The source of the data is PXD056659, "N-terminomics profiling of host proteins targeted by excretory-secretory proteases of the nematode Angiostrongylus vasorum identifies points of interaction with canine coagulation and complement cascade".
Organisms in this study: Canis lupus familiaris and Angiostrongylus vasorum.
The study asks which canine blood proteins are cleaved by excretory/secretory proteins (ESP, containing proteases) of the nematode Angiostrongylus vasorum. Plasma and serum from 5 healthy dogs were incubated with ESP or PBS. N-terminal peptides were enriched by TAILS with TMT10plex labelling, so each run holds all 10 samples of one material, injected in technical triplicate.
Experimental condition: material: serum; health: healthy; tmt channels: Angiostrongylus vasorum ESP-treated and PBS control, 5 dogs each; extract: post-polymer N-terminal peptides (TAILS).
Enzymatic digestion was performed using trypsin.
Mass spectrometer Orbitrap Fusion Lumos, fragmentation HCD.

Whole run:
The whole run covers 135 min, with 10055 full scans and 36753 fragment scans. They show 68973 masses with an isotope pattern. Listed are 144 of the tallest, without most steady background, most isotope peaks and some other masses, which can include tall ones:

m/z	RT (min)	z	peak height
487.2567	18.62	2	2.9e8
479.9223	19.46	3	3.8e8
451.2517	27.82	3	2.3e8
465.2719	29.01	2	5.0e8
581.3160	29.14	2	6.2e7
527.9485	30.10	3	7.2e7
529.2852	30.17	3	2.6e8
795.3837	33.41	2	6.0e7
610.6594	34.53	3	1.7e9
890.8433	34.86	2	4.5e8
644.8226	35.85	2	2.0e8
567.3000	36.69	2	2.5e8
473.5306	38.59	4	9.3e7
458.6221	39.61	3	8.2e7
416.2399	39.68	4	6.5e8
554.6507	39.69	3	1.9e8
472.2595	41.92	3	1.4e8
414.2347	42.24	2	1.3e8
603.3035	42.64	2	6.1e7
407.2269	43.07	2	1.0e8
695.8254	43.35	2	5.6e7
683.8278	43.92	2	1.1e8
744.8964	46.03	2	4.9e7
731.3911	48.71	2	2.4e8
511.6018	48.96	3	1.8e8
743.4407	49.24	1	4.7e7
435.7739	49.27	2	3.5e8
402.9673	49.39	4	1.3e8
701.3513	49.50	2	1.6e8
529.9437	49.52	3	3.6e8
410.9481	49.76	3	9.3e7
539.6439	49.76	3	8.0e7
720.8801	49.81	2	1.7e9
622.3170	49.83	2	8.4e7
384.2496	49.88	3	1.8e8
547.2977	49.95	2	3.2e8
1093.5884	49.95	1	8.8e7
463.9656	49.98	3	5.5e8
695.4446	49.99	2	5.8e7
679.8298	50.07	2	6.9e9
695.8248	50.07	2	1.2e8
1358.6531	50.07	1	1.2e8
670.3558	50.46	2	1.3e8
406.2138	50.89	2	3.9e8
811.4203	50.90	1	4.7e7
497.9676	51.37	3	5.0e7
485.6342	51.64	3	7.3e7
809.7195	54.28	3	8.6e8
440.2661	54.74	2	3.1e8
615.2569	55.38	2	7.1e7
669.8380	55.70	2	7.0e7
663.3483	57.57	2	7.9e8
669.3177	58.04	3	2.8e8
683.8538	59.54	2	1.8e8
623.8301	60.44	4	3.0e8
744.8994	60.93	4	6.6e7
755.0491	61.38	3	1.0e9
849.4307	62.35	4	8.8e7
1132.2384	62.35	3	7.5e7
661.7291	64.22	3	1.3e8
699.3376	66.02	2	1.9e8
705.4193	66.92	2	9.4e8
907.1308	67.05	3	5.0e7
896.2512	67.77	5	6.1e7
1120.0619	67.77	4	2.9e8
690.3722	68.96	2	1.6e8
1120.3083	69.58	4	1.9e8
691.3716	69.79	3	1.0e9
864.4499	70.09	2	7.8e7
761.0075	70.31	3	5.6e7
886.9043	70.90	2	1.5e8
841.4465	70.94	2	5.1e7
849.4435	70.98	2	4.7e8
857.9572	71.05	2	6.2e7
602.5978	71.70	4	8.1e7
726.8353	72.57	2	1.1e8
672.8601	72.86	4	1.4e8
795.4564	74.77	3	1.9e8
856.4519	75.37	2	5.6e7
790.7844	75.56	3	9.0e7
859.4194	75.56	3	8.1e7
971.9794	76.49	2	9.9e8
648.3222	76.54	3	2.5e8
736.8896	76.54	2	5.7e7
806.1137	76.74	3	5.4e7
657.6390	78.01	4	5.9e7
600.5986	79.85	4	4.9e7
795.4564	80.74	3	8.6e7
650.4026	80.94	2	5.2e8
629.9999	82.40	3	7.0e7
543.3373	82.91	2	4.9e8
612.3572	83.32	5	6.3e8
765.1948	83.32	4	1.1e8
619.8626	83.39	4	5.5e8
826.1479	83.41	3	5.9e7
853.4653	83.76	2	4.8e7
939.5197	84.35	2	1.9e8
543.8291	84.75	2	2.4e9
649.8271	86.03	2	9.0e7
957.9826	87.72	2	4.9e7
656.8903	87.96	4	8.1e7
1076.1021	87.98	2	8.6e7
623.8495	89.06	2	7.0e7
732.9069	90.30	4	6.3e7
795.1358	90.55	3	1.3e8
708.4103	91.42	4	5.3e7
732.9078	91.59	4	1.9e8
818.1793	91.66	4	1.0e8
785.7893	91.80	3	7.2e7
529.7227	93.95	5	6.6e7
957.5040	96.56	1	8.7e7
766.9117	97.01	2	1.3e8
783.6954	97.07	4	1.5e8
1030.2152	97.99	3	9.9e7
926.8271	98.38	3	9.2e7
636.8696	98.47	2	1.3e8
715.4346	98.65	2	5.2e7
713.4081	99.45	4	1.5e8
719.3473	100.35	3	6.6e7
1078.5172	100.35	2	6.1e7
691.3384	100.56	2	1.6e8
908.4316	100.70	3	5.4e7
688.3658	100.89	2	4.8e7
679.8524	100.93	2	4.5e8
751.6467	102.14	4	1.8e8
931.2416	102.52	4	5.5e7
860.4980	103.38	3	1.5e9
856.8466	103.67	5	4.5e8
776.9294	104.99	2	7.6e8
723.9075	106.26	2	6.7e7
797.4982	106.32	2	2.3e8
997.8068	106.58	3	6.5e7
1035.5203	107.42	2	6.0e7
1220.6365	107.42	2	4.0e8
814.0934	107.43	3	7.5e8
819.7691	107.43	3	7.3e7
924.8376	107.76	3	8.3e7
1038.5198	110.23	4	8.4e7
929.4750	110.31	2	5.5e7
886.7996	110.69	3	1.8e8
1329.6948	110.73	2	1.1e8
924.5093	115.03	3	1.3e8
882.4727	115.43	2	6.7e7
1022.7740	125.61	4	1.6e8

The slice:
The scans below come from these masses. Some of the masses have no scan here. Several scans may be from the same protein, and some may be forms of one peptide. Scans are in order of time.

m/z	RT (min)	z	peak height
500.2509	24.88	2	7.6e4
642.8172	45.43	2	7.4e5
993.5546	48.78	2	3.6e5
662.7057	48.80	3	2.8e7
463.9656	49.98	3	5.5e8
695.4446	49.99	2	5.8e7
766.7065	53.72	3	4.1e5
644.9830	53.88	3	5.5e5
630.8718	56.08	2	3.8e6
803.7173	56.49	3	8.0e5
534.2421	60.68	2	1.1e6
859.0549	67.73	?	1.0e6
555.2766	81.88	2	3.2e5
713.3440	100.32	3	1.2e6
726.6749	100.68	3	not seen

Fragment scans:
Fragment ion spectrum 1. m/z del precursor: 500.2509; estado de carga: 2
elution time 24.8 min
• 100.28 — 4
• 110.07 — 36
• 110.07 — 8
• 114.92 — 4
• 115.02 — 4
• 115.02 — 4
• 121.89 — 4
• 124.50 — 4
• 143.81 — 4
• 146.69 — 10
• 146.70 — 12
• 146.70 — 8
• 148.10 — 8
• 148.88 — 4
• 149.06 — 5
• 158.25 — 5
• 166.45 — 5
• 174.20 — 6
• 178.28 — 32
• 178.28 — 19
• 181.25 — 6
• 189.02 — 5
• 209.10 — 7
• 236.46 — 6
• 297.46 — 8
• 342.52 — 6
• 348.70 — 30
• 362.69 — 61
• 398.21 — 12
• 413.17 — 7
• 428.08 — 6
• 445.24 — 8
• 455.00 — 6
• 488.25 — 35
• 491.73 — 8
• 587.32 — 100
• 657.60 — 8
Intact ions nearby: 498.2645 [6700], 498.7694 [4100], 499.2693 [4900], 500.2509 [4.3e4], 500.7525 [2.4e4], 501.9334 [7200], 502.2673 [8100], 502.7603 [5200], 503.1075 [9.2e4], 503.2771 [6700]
Top candidate: (+229.16)-EEVHAAD
Posterior probability: 0.75
Alternative assignments: none
What each peak is:
110.07: Imm-H
209.10: HA internal
362.69: b4^2+
398.21: b5^2+
413.17: y4
488.25: b2
587.32: b3

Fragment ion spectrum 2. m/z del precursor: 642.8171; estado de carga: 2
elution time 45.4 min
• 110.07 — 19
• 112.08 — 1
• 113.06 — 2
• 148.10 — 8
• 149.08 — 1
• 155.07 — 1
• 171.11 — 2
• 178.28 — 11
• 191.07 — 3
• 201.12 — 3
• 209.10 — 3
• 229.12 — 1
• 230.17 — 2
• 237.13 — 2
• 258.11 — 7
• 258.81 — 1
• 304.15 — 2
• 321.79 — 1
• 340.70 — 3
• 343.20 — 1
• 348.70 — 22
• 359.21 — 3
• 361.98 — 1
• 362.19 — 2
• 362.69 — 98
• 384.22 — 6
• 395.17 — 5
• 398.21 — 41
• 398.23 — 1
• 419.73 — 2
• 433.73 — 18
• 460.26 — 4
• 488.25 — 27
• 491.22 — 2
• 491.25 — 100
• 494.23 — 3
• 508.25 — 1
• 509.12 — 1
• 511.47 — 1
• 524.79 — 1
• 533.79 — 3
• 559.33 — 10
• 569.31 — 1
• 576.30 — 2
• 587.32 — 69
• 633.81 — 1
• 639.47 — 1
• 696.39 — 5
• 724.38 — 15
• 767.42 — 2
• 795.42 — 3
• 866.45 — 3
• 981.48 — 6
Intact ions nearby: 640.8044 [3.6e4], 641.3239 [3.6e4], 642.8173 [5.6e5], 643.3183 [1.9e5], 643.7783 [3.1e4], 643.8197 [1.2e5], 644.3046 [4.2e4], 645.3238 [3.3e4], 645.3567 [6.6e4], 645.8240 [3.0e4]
Top candidate: (+229.16)-EEVHAADLGD
Posterior probability: 0.99
Alternative assignments: none
What each peak is:
110.07: Imm-H
171.11: LG internal
191.07: y2
201.12: EV-28 internal
209.10: HA internal
229.12: EV internal
230.17: cleaved tag
237.13: VH internal
258.11: AAD internal
304.15: y3
359.21: b1
395.17: HAAD internal
398.21: b5^2+
433.73: b6^2+
460.26: a2
488.25: b2
491.25: b7^2+
559.33: a3
569.31: b3-18
576.30: b9^2+
587.32: b3
633.81: precursor-18^2+
696.39: a4
724.38: b4
767.42: a5
795.42: b5
866.45: b6
981.48: b7

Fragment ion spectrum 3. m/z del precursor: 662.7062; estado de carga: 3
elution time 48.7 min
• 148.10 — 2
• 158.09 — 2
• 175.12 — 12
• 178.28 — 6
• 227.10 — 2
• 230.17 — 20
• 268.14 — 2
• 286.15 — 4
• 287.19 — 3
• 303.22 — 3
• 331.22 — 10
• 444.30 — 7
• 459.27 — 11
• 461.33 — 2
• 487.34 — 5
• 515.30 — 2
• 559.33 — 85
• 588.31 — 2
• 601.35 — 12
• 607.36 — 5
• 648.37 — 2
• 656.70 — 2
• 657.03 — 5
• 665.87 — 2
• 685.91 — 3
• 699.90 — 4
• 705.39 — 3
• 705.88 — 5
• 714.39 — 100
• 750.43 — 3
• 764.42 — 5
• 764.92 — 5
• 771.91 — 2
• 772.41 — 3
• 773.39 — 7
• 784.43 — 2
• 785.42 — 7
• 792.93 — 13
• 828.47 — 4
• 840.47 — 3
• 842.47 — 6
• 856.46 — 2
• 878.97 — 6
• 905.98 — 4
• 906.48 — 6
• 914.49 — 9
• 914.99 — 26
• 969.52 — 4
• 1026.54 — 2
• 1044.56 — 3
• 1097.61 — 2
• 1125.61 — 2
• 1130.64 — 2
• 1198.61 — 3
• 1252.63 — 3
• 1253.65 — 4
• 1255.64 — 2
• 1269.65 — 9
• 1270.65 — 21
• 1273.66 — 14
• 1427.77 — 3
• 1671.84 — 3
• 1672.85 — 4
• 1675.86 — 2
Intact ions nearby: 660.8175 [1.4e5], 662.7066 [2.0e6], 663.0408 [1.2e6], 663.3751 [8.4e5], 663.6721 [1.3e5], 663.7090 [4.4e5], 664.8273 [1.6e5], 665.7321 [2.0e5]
Top candidate: (+229.16)-TLDPEAK(+229.16)GQEGVQR
Posterior probability: 0.99
Alternative assignments: none
What each peak is:
158.09: y1-17
175.12: y1
227.10: PE internal
230.17: cleaved tag
286.15: y2-17
303.22: a1
331.22: b1
444.30: b2
459.27: y4
559.33: b3
588.31: y5
601.35: y9^2+
607.36: b7^2+
656.70: precursor-18^3+
657.03: precursor-17^3+
665.87: y10^2+
699.90: b9^2+
705.39: y11-18^2+
705.88: y11-17^2+
714.39: y11^2+
764.42: b10^2+
764.92: b10^2+ isotope
771.91: y12^2+
772.41: y12^2+ isotope
773.39: y7
784.43: b11-17^2+
785.42: b5
792.93: b11^2+
828.47: a6
840.47: PEAK(+229.16)GQ internal
842.47: b12^2+
856.46: b6
1130.64: y8
1427.77: y11

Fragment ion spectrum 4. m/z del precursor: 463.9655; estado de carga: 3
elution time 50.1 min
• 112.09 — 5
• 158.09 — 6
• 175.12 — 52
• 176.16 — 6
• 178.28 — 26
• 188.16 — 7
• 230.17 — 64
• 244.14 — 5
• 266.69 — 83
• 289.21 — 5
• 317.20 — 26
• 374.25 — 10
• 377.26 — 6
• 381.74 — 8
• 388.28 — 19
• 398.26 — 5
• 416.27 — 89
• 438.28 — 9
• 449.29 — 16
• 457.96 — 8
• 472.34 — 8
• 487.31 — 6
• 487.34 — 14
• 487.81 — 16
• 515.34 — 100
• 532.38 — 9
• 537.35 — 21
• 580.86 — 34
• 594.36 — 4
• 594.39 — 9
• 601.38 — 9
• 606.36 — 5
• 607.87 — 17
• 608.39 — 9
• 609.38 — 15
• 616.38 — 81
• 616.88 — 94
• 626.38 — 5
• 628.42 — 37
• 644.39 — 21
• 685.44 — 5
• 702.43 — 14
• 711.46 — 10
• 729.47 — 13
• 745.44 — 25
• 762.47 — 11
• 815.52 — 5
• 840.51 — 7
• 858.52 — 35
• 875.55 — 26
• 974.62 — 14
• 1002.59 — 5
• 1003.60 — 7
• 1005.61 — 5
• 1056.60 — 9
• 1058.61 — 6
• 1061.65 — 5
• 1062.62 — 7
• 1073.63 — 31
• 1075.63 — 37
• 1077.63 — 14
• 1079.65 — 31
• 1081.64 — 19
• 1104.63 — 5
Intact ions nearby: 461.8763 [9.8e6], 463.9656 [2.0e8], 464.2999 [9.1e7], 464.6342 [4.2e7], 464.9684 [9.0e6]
Top candidate: (+229.16)-SVVLTEK(+229.16)R
Posterior probability: 0.99
Alternative assignments: none
What each peak is:
112.09: Imm-R-17
158.09: y1-17
175.12: y1
230.17: cleaved tag
266.69: y2^2+
289.21: a1
317.20: b1
381.74: y4^2+
388.28: a2
398.26: b2-18
416.27: b2
438.28: y5^2+
457.96: precursor-18^3+
487.31: EK(+229.16) internal
487.34: a3
487.81: y6^2+
515.34: b3
532.38: y2
537.35: y7^2+
608.39: b7^2+
628.42: b4
644.39: y3-17
711.46: b5-18
729.47: b5
745.44: y4-17
762.47: y4
840.51: b6-18
858.52: b6
875.55: y5
974.62: y6

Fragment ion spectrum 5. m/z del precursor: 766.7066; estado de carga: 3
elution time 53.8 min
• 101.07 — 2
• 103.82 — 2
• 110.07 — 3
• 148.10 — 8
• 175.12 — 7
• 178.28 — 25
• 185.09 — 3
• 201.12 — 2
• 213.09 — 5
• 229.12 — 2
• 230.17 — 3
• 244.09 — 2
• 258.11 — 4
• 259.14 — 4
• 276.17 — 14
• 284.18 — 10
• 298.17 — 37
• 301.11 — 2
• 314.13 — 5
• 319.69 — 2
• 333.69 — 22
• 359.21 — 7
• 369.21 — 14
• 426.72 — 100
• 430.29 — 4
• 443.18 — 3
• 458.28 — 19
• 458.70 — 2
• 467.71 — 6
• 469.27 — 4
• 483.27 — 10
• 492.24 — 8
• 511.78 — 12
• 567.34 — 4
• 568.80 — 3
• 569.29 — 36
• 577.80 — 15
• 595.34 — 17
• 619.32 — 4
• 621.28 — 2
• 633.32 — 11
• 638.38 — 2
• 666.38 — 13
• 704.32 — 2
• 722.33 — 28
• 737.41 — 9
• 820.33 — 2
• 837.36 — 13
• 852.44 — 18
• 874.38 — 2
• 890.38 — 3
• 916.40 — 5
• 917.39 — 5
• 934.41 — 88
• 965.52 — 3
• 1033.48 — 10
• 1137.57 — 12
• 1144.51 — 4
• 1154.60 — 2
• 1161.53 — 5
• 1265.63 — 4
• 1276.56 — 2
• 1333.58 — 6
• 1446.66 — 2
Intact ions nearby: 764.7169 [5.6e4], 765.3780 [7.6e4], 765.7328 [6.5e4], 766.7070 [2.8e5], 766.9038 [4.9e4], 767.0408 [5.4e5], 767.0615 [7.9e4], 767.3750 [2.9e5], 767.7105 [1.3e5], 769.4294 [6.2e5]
Top candidate: (+229.16)-EVHAADLGDQVPDTESETR
Posterior probability: 0.99
Alternative assignments: none
What each peak is:
101.07: Imm-Q
110.07: Imm-H
175.12: y1
185.09: PD-28 internal
201.12: DL-28 internal
213.09: PD internal
229.12: DL internal
230.17: cleaved tag
244.09: DQ internal
258.11: AAD internal
259.14: y2-17
276.17: y2
298.17: b3^2+
301.11: GDQ internal
314.13: PDT internal
333.69: b4^2+
359.21: b1
369.21: b5^2+
426.72: b6^2+
430.29: a2
443.18: PDTE internal
458.28: b2
458.70: y8-18^2+
467.71: y8^2+
483.27: b7^2+
492.24: y4
511.78: b8^2+
567.34: a3
569.29: b9^2+
595.34: b3
621.28: y5
633.32: b10^2+
638.38: a4
666.38: b4
704.32: y6-18
722.33: y6
737.41: b5
820.33: y7-17
837.36: y7
852.44: b6
916.40: y8-18
917.39: y8-17
934.41: y8
965.52: b7
1033.48: y9
1137.57: b9
1144.51: y10-17
1161.53: y10
1265.63: b10
1276.56: y11
1333.58: y12
1446.66: y13

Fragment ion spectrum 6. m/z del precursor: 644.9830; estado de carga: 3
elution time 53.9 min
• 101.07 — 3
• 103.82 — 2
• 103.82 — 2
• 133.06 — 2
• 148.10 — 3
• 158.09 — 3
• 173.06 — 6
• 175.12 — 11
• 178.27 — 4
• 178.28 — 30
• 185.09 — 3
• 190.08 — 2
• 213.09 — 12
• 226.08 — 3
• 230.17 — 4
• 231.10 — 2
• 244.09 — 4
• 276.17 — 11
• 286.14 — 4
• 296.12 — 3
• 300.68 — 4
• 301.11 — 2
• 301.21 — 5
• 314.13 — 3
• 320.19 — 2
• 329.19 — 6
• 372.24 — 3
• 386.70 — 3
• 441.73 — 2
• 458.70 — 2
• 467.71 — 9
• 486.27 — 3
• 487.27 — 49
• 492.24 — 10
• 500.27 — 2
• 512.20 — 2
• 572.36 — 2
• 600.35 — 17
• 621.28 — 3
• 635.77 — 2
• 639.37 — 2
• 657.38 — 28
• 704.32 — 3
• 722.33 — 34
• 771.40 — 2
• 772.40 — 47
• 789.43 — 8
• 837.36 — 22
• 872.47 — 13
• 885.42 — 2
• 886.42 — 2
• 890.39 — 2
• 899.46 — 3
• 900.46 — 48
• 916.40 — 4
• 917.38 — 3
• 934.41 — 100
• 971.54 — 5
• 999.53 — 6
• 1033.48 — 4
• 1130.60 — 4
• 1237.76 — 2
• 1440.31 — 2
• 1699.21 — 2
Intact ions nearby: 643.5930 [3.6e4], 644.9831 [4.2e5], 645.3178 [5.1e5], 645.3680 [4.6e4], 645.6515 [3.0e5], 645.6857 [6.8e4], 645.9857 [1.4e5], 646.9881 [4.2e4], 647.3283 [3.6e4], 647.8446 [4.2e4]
Against scan 5, the neutral mass is about 365.17 Da lighter. The peaks in common include scan 5's y2, y4, y5, y6, y7, y8, y8^2+ and y9. Moved by the same mass: that scan's b4 to 301.21 (b1 here), b5 to 372.24 (b2 here), b6 to 487.27 (b3 here), b7 to 600.35 (b4 here), b9 to 772.40 (b6 here).
Top candidate: (+229.16)-AADLGDQVPDTESETR
Posterior probability: 0.99
Alternative assignments: none
What each peak is:
101.07: Imm-Q
158.09: y1-17
173.06: GD internal
175.12: y1
185.09: PD-28 internal
213.09: PD internal
230.17: cleaved tag
231.10: TE internal
244.09: DQ internal
276.17: y2
286.14: DLG internal
296.12: PDT-18 internal
301.11: GDQ internal
301.21: b1
314.13: PDT internal
372.24: b2
458.70: y8-18^2+
467.71: y8^2+
487.27: b3
492.24: y4
572.36: a4
600.35: b4
621.28: y5
639.37: b5-18
657.38: b5
704.32: y6-18
722.33: y6
772.40: b6
837.36: y7
872.47: a7
900.46: b7
916.40: y8-18
917.38: y8-17
934.41: y8
971.54: a8
999.53: b8
1033.48: y9

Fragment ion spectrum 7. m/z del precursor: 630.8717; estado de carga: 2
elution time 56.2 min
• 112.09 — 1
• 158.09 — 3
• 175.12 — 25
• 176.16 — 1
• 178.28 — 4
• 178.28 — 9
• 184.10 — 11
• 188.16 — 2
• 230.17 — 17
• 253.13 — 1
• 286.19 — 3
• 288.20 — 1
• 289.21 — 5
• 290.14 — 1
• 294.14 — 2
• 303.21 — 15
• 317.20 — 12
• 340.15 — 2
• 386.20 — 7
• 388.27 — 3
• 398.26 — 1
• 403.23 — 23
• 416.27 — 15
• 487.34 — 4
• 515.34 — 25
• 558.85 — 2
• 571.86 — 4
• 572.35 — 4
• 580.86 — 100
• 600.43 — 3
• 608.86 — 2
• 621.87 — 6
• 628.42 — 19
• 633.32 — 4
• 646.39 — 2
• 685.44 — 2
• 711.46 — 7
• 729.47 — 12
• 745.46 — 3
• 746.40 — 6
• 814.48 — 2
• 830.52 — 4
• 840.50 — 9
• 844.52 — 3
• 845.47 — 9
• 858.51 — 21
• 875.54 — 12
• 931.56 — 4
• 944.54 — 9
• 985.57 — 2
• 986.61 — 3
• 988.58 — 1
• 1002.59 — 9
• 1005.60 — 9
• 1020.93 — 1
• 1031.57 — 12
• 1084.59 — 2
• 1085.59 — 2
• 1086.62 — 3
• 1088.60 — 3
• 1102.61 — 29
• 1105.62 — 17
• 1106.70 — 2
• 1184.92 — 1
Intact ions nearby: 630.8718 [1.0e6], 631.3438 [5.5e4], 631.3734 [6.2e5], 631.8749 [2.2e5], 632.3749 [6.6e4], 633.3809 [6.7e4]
Against scan 4, the neutral mass is about 129.15 Da lighter. Recurring here: that scan's b1, b2, b3, b4, b5, b6 and y1. Moved by the same mass: scan 4's y2 to 403.23, y4 to 633.32, y5 to 746.40, y6 to 845.47.
Top candidate: (+229.16)-SVVLTEK(+100.02)R
Posterior probability: 0.90
Alternative assignments: none
What each peak is:
112.09: Imm-R-17
158.09: y1-17
175.12: y1
230.17: cleaved tag
289.21: a1
317.20: b1
386.20: y2-17
388.27: a2
398.26: b2-18
403.23: y2
416.27: b2
487.34: a3
515.34: b3
600.43: a4
621.87: precursor-18^2+
628.42: b4
633.32: y4
711.46: b5-18
729.47: b5
746.40: y5
830.52: a6
840.50: b6-18
845.47: y6
858.51: b6
944.54: y7
1086.62: b7

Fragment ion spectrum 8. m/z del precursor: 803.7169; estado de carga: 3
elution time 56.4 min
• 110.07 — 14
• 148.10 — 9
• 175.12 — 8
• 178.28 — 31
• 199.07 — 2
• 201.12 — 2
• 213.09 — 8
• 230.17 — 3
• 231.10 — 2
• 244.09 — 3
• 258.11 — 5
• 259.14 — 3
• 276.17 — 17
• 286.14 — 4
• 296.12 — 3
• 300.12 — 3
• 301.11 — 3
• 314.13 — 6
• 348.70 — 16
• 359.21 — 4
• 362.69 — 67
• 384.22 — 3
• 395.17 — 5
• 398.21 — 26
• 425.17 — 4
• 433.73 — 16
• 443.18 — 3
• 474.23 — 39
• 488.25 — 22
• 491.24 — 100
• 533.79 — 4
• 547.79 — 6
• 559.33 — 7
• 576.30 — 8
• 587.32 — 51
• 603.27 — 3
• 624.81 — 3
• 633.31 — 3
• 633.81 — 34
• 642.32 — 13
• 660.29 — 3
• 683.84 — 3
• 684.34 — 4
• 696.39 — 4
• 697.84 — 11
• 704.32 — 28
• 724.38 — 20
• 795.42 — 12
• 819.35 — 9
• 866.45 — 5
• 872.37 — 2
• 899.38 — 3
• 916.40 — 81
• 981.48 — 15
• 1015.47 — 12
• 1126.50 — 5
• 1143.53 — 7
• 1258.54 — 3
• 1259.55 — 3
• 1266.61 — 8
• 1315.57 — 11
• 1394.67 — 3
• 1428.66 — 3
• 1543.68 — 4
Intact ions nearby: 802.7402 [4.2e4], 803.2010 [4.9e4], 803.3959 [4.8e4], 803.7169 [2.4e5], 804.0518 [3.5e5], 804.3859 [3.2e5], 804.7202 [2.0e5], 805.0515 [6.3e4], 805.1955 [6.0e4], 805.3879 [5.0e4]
Compared with scan 5, the neutral mass is about 111.03 Da heavier. Recurring here: scan 5's b1, y1 and y2. Shifted by that mass: scan 5's y4 to 603.27 (y5 here).
Top candidate: (+229.16)-EEVHAADLGDQVPDTES(-18.01)ETR
Posterior probability: 0.65
Alternative assignments: (+229.16)-EEVHAADLGDQVPDTESE(-18.01)TR (0.25)
The site of the modification is ambiguous.
What each peak is for the leading candidate:
110.07: Imm-H
175.12: y1
199.07: ES(-18.01) internal
213.09: PD internal
230.17: cleaved tag
231.10: TE internal
244.09: DQ internal
258.11: AAD internal
259.14: y2-17
276.17: y2
286.14: DLG internal
296.12: PDT-18 internal
300.12: TES(-18.01) internal
301.11: GDQ internal
314.13: PDT internal
359.21: b1
362.69: b4^2+
395.17: HAAD internal
398.21: b5^2+
433.73: b6^2+
443.18: PDTE internal
474.23: y4
488.25: b2
491.24: b7^2+
547.79: b8^2+
559.33: a3
576.30: b9^2+
587.32: b3
603.27: y5
624.81: b10-18^2+
633.81: b10^2+
696.39: a4
697.84: b11^2+
704.32: y6
724.38: b4
795.42: b5
819.35: y7
866.45: b6
899.38: y8-17
916.40: y8
981.48: b7
1015.47: y9
1126.50: y10-17
1143.53: y10
1258.54: y11
1259.55: y11 isotope
1266.61: b10
1315.57: y12
1394.67: b11
1428.66: y13
1543.68: y14

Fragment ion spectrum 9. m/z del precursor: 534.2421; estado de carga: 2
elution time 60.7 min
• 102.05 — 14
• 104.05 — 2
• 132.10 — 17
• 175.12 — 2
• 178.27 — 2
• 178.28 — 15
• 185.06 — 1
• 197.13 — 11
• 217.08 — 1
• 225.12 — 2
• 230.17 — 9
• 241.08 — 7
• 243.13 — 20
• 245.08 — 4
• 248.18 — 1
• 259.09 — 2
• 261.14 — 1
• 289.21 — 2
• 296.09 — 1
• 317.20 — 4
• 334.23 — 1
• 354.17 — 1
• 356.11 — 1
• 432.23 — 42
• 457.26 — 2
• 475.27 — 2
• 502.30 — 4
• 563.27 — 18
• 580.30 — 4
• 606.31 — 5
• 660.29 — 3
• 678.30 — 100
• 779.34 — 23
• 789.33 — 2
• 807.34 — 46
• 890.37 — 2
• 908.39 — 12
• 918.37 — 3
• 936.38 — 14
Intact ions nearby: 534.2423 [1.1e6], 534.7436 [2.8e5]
Top candidate: (+229.16)-SDMDEEL
Posterior probability: 0.99
Alternative assignments: none
What each peak is:
102.05: Imm-E
104.05: Imm-M
132.10: y1
217.08: DE-28 internal
230.17: cleaved tag
241.08: EE-18 internal
243.13: y2-18
245.08: DE internal
259.09: EE internal
261.14: y2
289.21: a1
317.20: b1
432.23: b2
563.27: b3
660.29: b4-18
678.30: b4
779.34: a5
789.33: b5-18
807.34: b5
908.39: a6
918.37: b6-18
936.38: b6

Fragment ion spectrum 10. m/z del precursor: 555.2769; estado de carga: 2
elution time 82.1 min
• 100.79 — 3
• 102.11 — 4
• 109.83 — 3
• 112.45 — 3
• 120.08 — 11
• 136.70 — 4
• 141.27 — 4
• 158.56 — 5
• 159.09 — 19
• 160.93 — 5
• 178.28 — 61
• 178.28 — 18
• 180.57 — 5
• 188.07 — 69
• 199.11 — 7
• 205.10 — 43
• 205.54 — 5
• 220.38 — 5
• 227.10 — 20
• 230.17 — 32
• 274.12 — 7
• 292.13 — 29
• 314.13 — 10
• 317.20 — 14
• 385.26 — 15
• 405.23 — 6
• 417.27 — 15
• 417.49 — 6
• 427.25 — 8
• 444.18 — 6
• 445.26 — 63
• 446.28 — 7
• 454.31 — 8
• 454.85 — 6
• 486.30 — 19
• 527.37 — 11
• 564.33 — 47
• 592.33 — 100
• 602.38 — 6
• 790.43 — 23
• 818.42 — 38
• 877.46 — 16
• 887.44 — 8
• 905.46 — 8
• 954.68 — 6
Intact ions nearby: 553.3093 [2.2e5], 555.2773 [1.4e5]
Top candidate: (+229.16)-SQFPESW
Posterior probability: 0.98
Alternative assignments: none
What each peak is:
120.08: Imm-F
159.09: Imm-W
199.11: PE-28 internal
205.10: y1
227.10: PE internal
230.17: cleaved tag
274.12: y2-18
292.13: y2
314.13: PES internal
317.20: b1
417.27: a2
427.25: b2-18
445.26: b2
564.33: a3
592.33: b3
790.43: a5
818.42: b5
877.46: a6
887.44: b6-18
905.46: b6

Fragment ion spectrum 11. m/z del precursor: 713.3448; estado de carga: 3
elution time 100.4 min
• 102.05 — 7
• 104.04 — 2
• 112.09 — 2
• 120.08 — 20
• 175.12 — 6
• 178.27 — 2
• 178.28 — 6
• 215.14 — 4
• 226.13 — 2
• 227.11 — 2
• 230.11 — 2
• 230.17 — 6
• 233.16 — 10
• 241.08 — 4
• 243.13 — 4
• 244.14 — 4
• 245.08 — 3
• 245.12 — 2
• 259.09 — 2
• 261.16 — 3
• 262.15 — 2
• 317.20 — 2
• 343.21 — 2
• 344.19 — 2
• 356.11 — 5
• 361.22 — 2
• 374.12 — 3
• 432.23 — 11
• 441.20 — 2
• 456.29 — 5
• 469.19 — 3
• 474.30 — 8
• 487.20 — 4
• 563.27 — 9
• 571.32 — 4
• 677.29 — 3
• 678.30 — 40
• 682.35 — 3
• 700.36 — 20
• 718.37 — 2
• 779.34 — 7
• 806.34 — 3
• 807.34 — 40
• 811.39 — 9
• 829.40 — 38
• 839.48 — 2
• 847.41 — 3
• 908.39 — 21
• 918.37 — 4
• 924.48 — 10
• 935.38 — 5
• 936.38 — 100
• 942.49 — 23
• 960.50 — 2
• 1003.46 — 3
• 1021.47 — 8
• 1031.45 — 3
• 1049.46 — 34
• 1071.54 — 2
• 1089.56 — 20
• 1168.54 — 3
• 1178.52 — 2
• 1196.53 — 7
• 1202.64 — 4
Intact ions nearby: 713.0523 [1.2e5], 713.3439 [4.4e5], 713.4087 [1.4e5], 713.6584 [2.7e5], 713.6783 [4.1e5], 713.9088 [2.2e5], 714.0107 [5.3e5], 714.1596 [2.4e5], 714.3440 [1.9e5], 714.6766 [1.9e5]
Top candidate: unknown

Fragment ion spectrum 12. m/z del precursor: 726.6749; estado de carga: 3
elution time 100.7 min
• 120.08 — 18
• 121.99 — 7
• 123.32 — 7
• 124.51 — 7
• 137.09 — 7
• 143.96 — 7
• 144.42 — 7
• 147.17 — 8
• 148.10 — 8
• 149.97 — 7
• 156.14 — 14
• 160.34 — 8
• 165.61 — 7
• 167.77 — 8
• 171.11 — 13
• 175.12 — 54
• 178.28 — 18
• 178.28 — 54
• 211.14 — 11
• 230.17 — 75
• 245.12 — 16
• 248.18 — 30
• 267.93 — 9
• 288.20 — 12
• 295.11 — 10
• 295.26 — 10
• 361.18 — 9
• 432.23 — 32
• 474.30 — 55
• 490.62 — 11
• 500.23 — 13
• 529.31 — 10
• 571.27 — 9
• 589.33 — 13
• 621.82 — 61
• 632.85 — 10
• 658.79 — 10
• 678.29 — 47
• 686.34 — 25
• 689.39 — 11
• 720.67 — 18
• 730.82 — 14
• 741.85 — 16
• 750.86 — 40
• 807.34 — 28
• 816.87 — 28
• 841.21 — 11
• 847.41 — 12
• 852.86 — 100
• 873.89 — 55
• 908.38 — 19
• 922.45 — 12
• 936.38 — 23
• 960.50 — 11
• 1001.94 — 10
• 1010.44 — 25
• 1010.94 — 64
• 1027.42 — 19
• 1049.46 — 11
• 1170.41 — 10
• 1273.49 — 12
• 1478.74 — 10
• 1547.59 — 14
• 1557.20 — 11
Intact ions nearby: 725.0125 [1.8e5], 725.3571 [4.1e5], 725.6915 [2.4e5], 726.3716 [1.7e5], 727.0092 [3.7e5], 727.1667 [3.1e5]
Top candidate: unassigned

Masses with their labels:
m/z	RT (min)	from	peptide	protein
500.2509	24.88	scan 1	(+229.16)-EEVHAAD (uncertain)	Complement C3 (A0A8C0NYP3), if the peptide is right
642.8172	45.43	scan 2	(+229.16)-EEVHAADLGD	Complement C3 (A0A8C0NYP3)
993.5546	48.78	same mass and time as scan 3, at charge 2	(+229.16)-TLDPEAK(+229.16)GQEGVQR	Complement C3 (A0A8C0NYP3)
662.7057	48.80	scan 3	(+229.16)-TLDPEAK(+229.16)GQEGVQR	Complement C3 (A0A8C0NYP3)
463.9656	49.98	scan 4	(+229.16)-SVVLTEK(+229.16)R	Complement C3 (A0A8C0NYP3)
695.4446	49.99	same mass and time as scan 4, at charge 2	(+229.16)-SVVLTEK(+229.16)R	Complement C3 (A0A8C0NYP3)
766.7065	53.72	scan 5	(+229.16)-EVHAADLGDQVPDTESETR	Complement C3 (A0A8C0NYP3)
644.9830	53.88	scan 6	(+229.16)-AADLGDQVPDTESETR	Complement C3 (A0A8C0NYP3)
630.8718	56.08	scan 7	(+229.16)-SVVLTEK(+100.02)R	Complement C3 (A0A8C0NYP3)
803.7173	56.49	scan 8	(+229.16)-EEVHAADLGDQVPDTES(-18.01)ETR (site uncertain)	Complement C3 (A0A8C0NYP3)
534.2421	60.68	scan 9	(+229.16)-SDMDEEL	Complement C3 (A0A8C0NYP3)
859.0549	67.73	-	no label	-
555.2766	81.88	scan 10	(+229.16)-SQFPESW	Complement C3 (A0A8C0NYP3)
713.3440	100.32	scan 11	no label	-
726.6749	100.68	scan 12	no label	-

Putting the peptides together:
- Scans 2, 3, 4, 5, 6, 7, 8, 9 and 10: 8 peptides of Complement C3 (C3, A0A8C0NYP3, Canis lupus). These scans cover residues 720-727, 799-805, 815-821 and 996-1029 of its 1713 residues. Scan 1 may belong here too.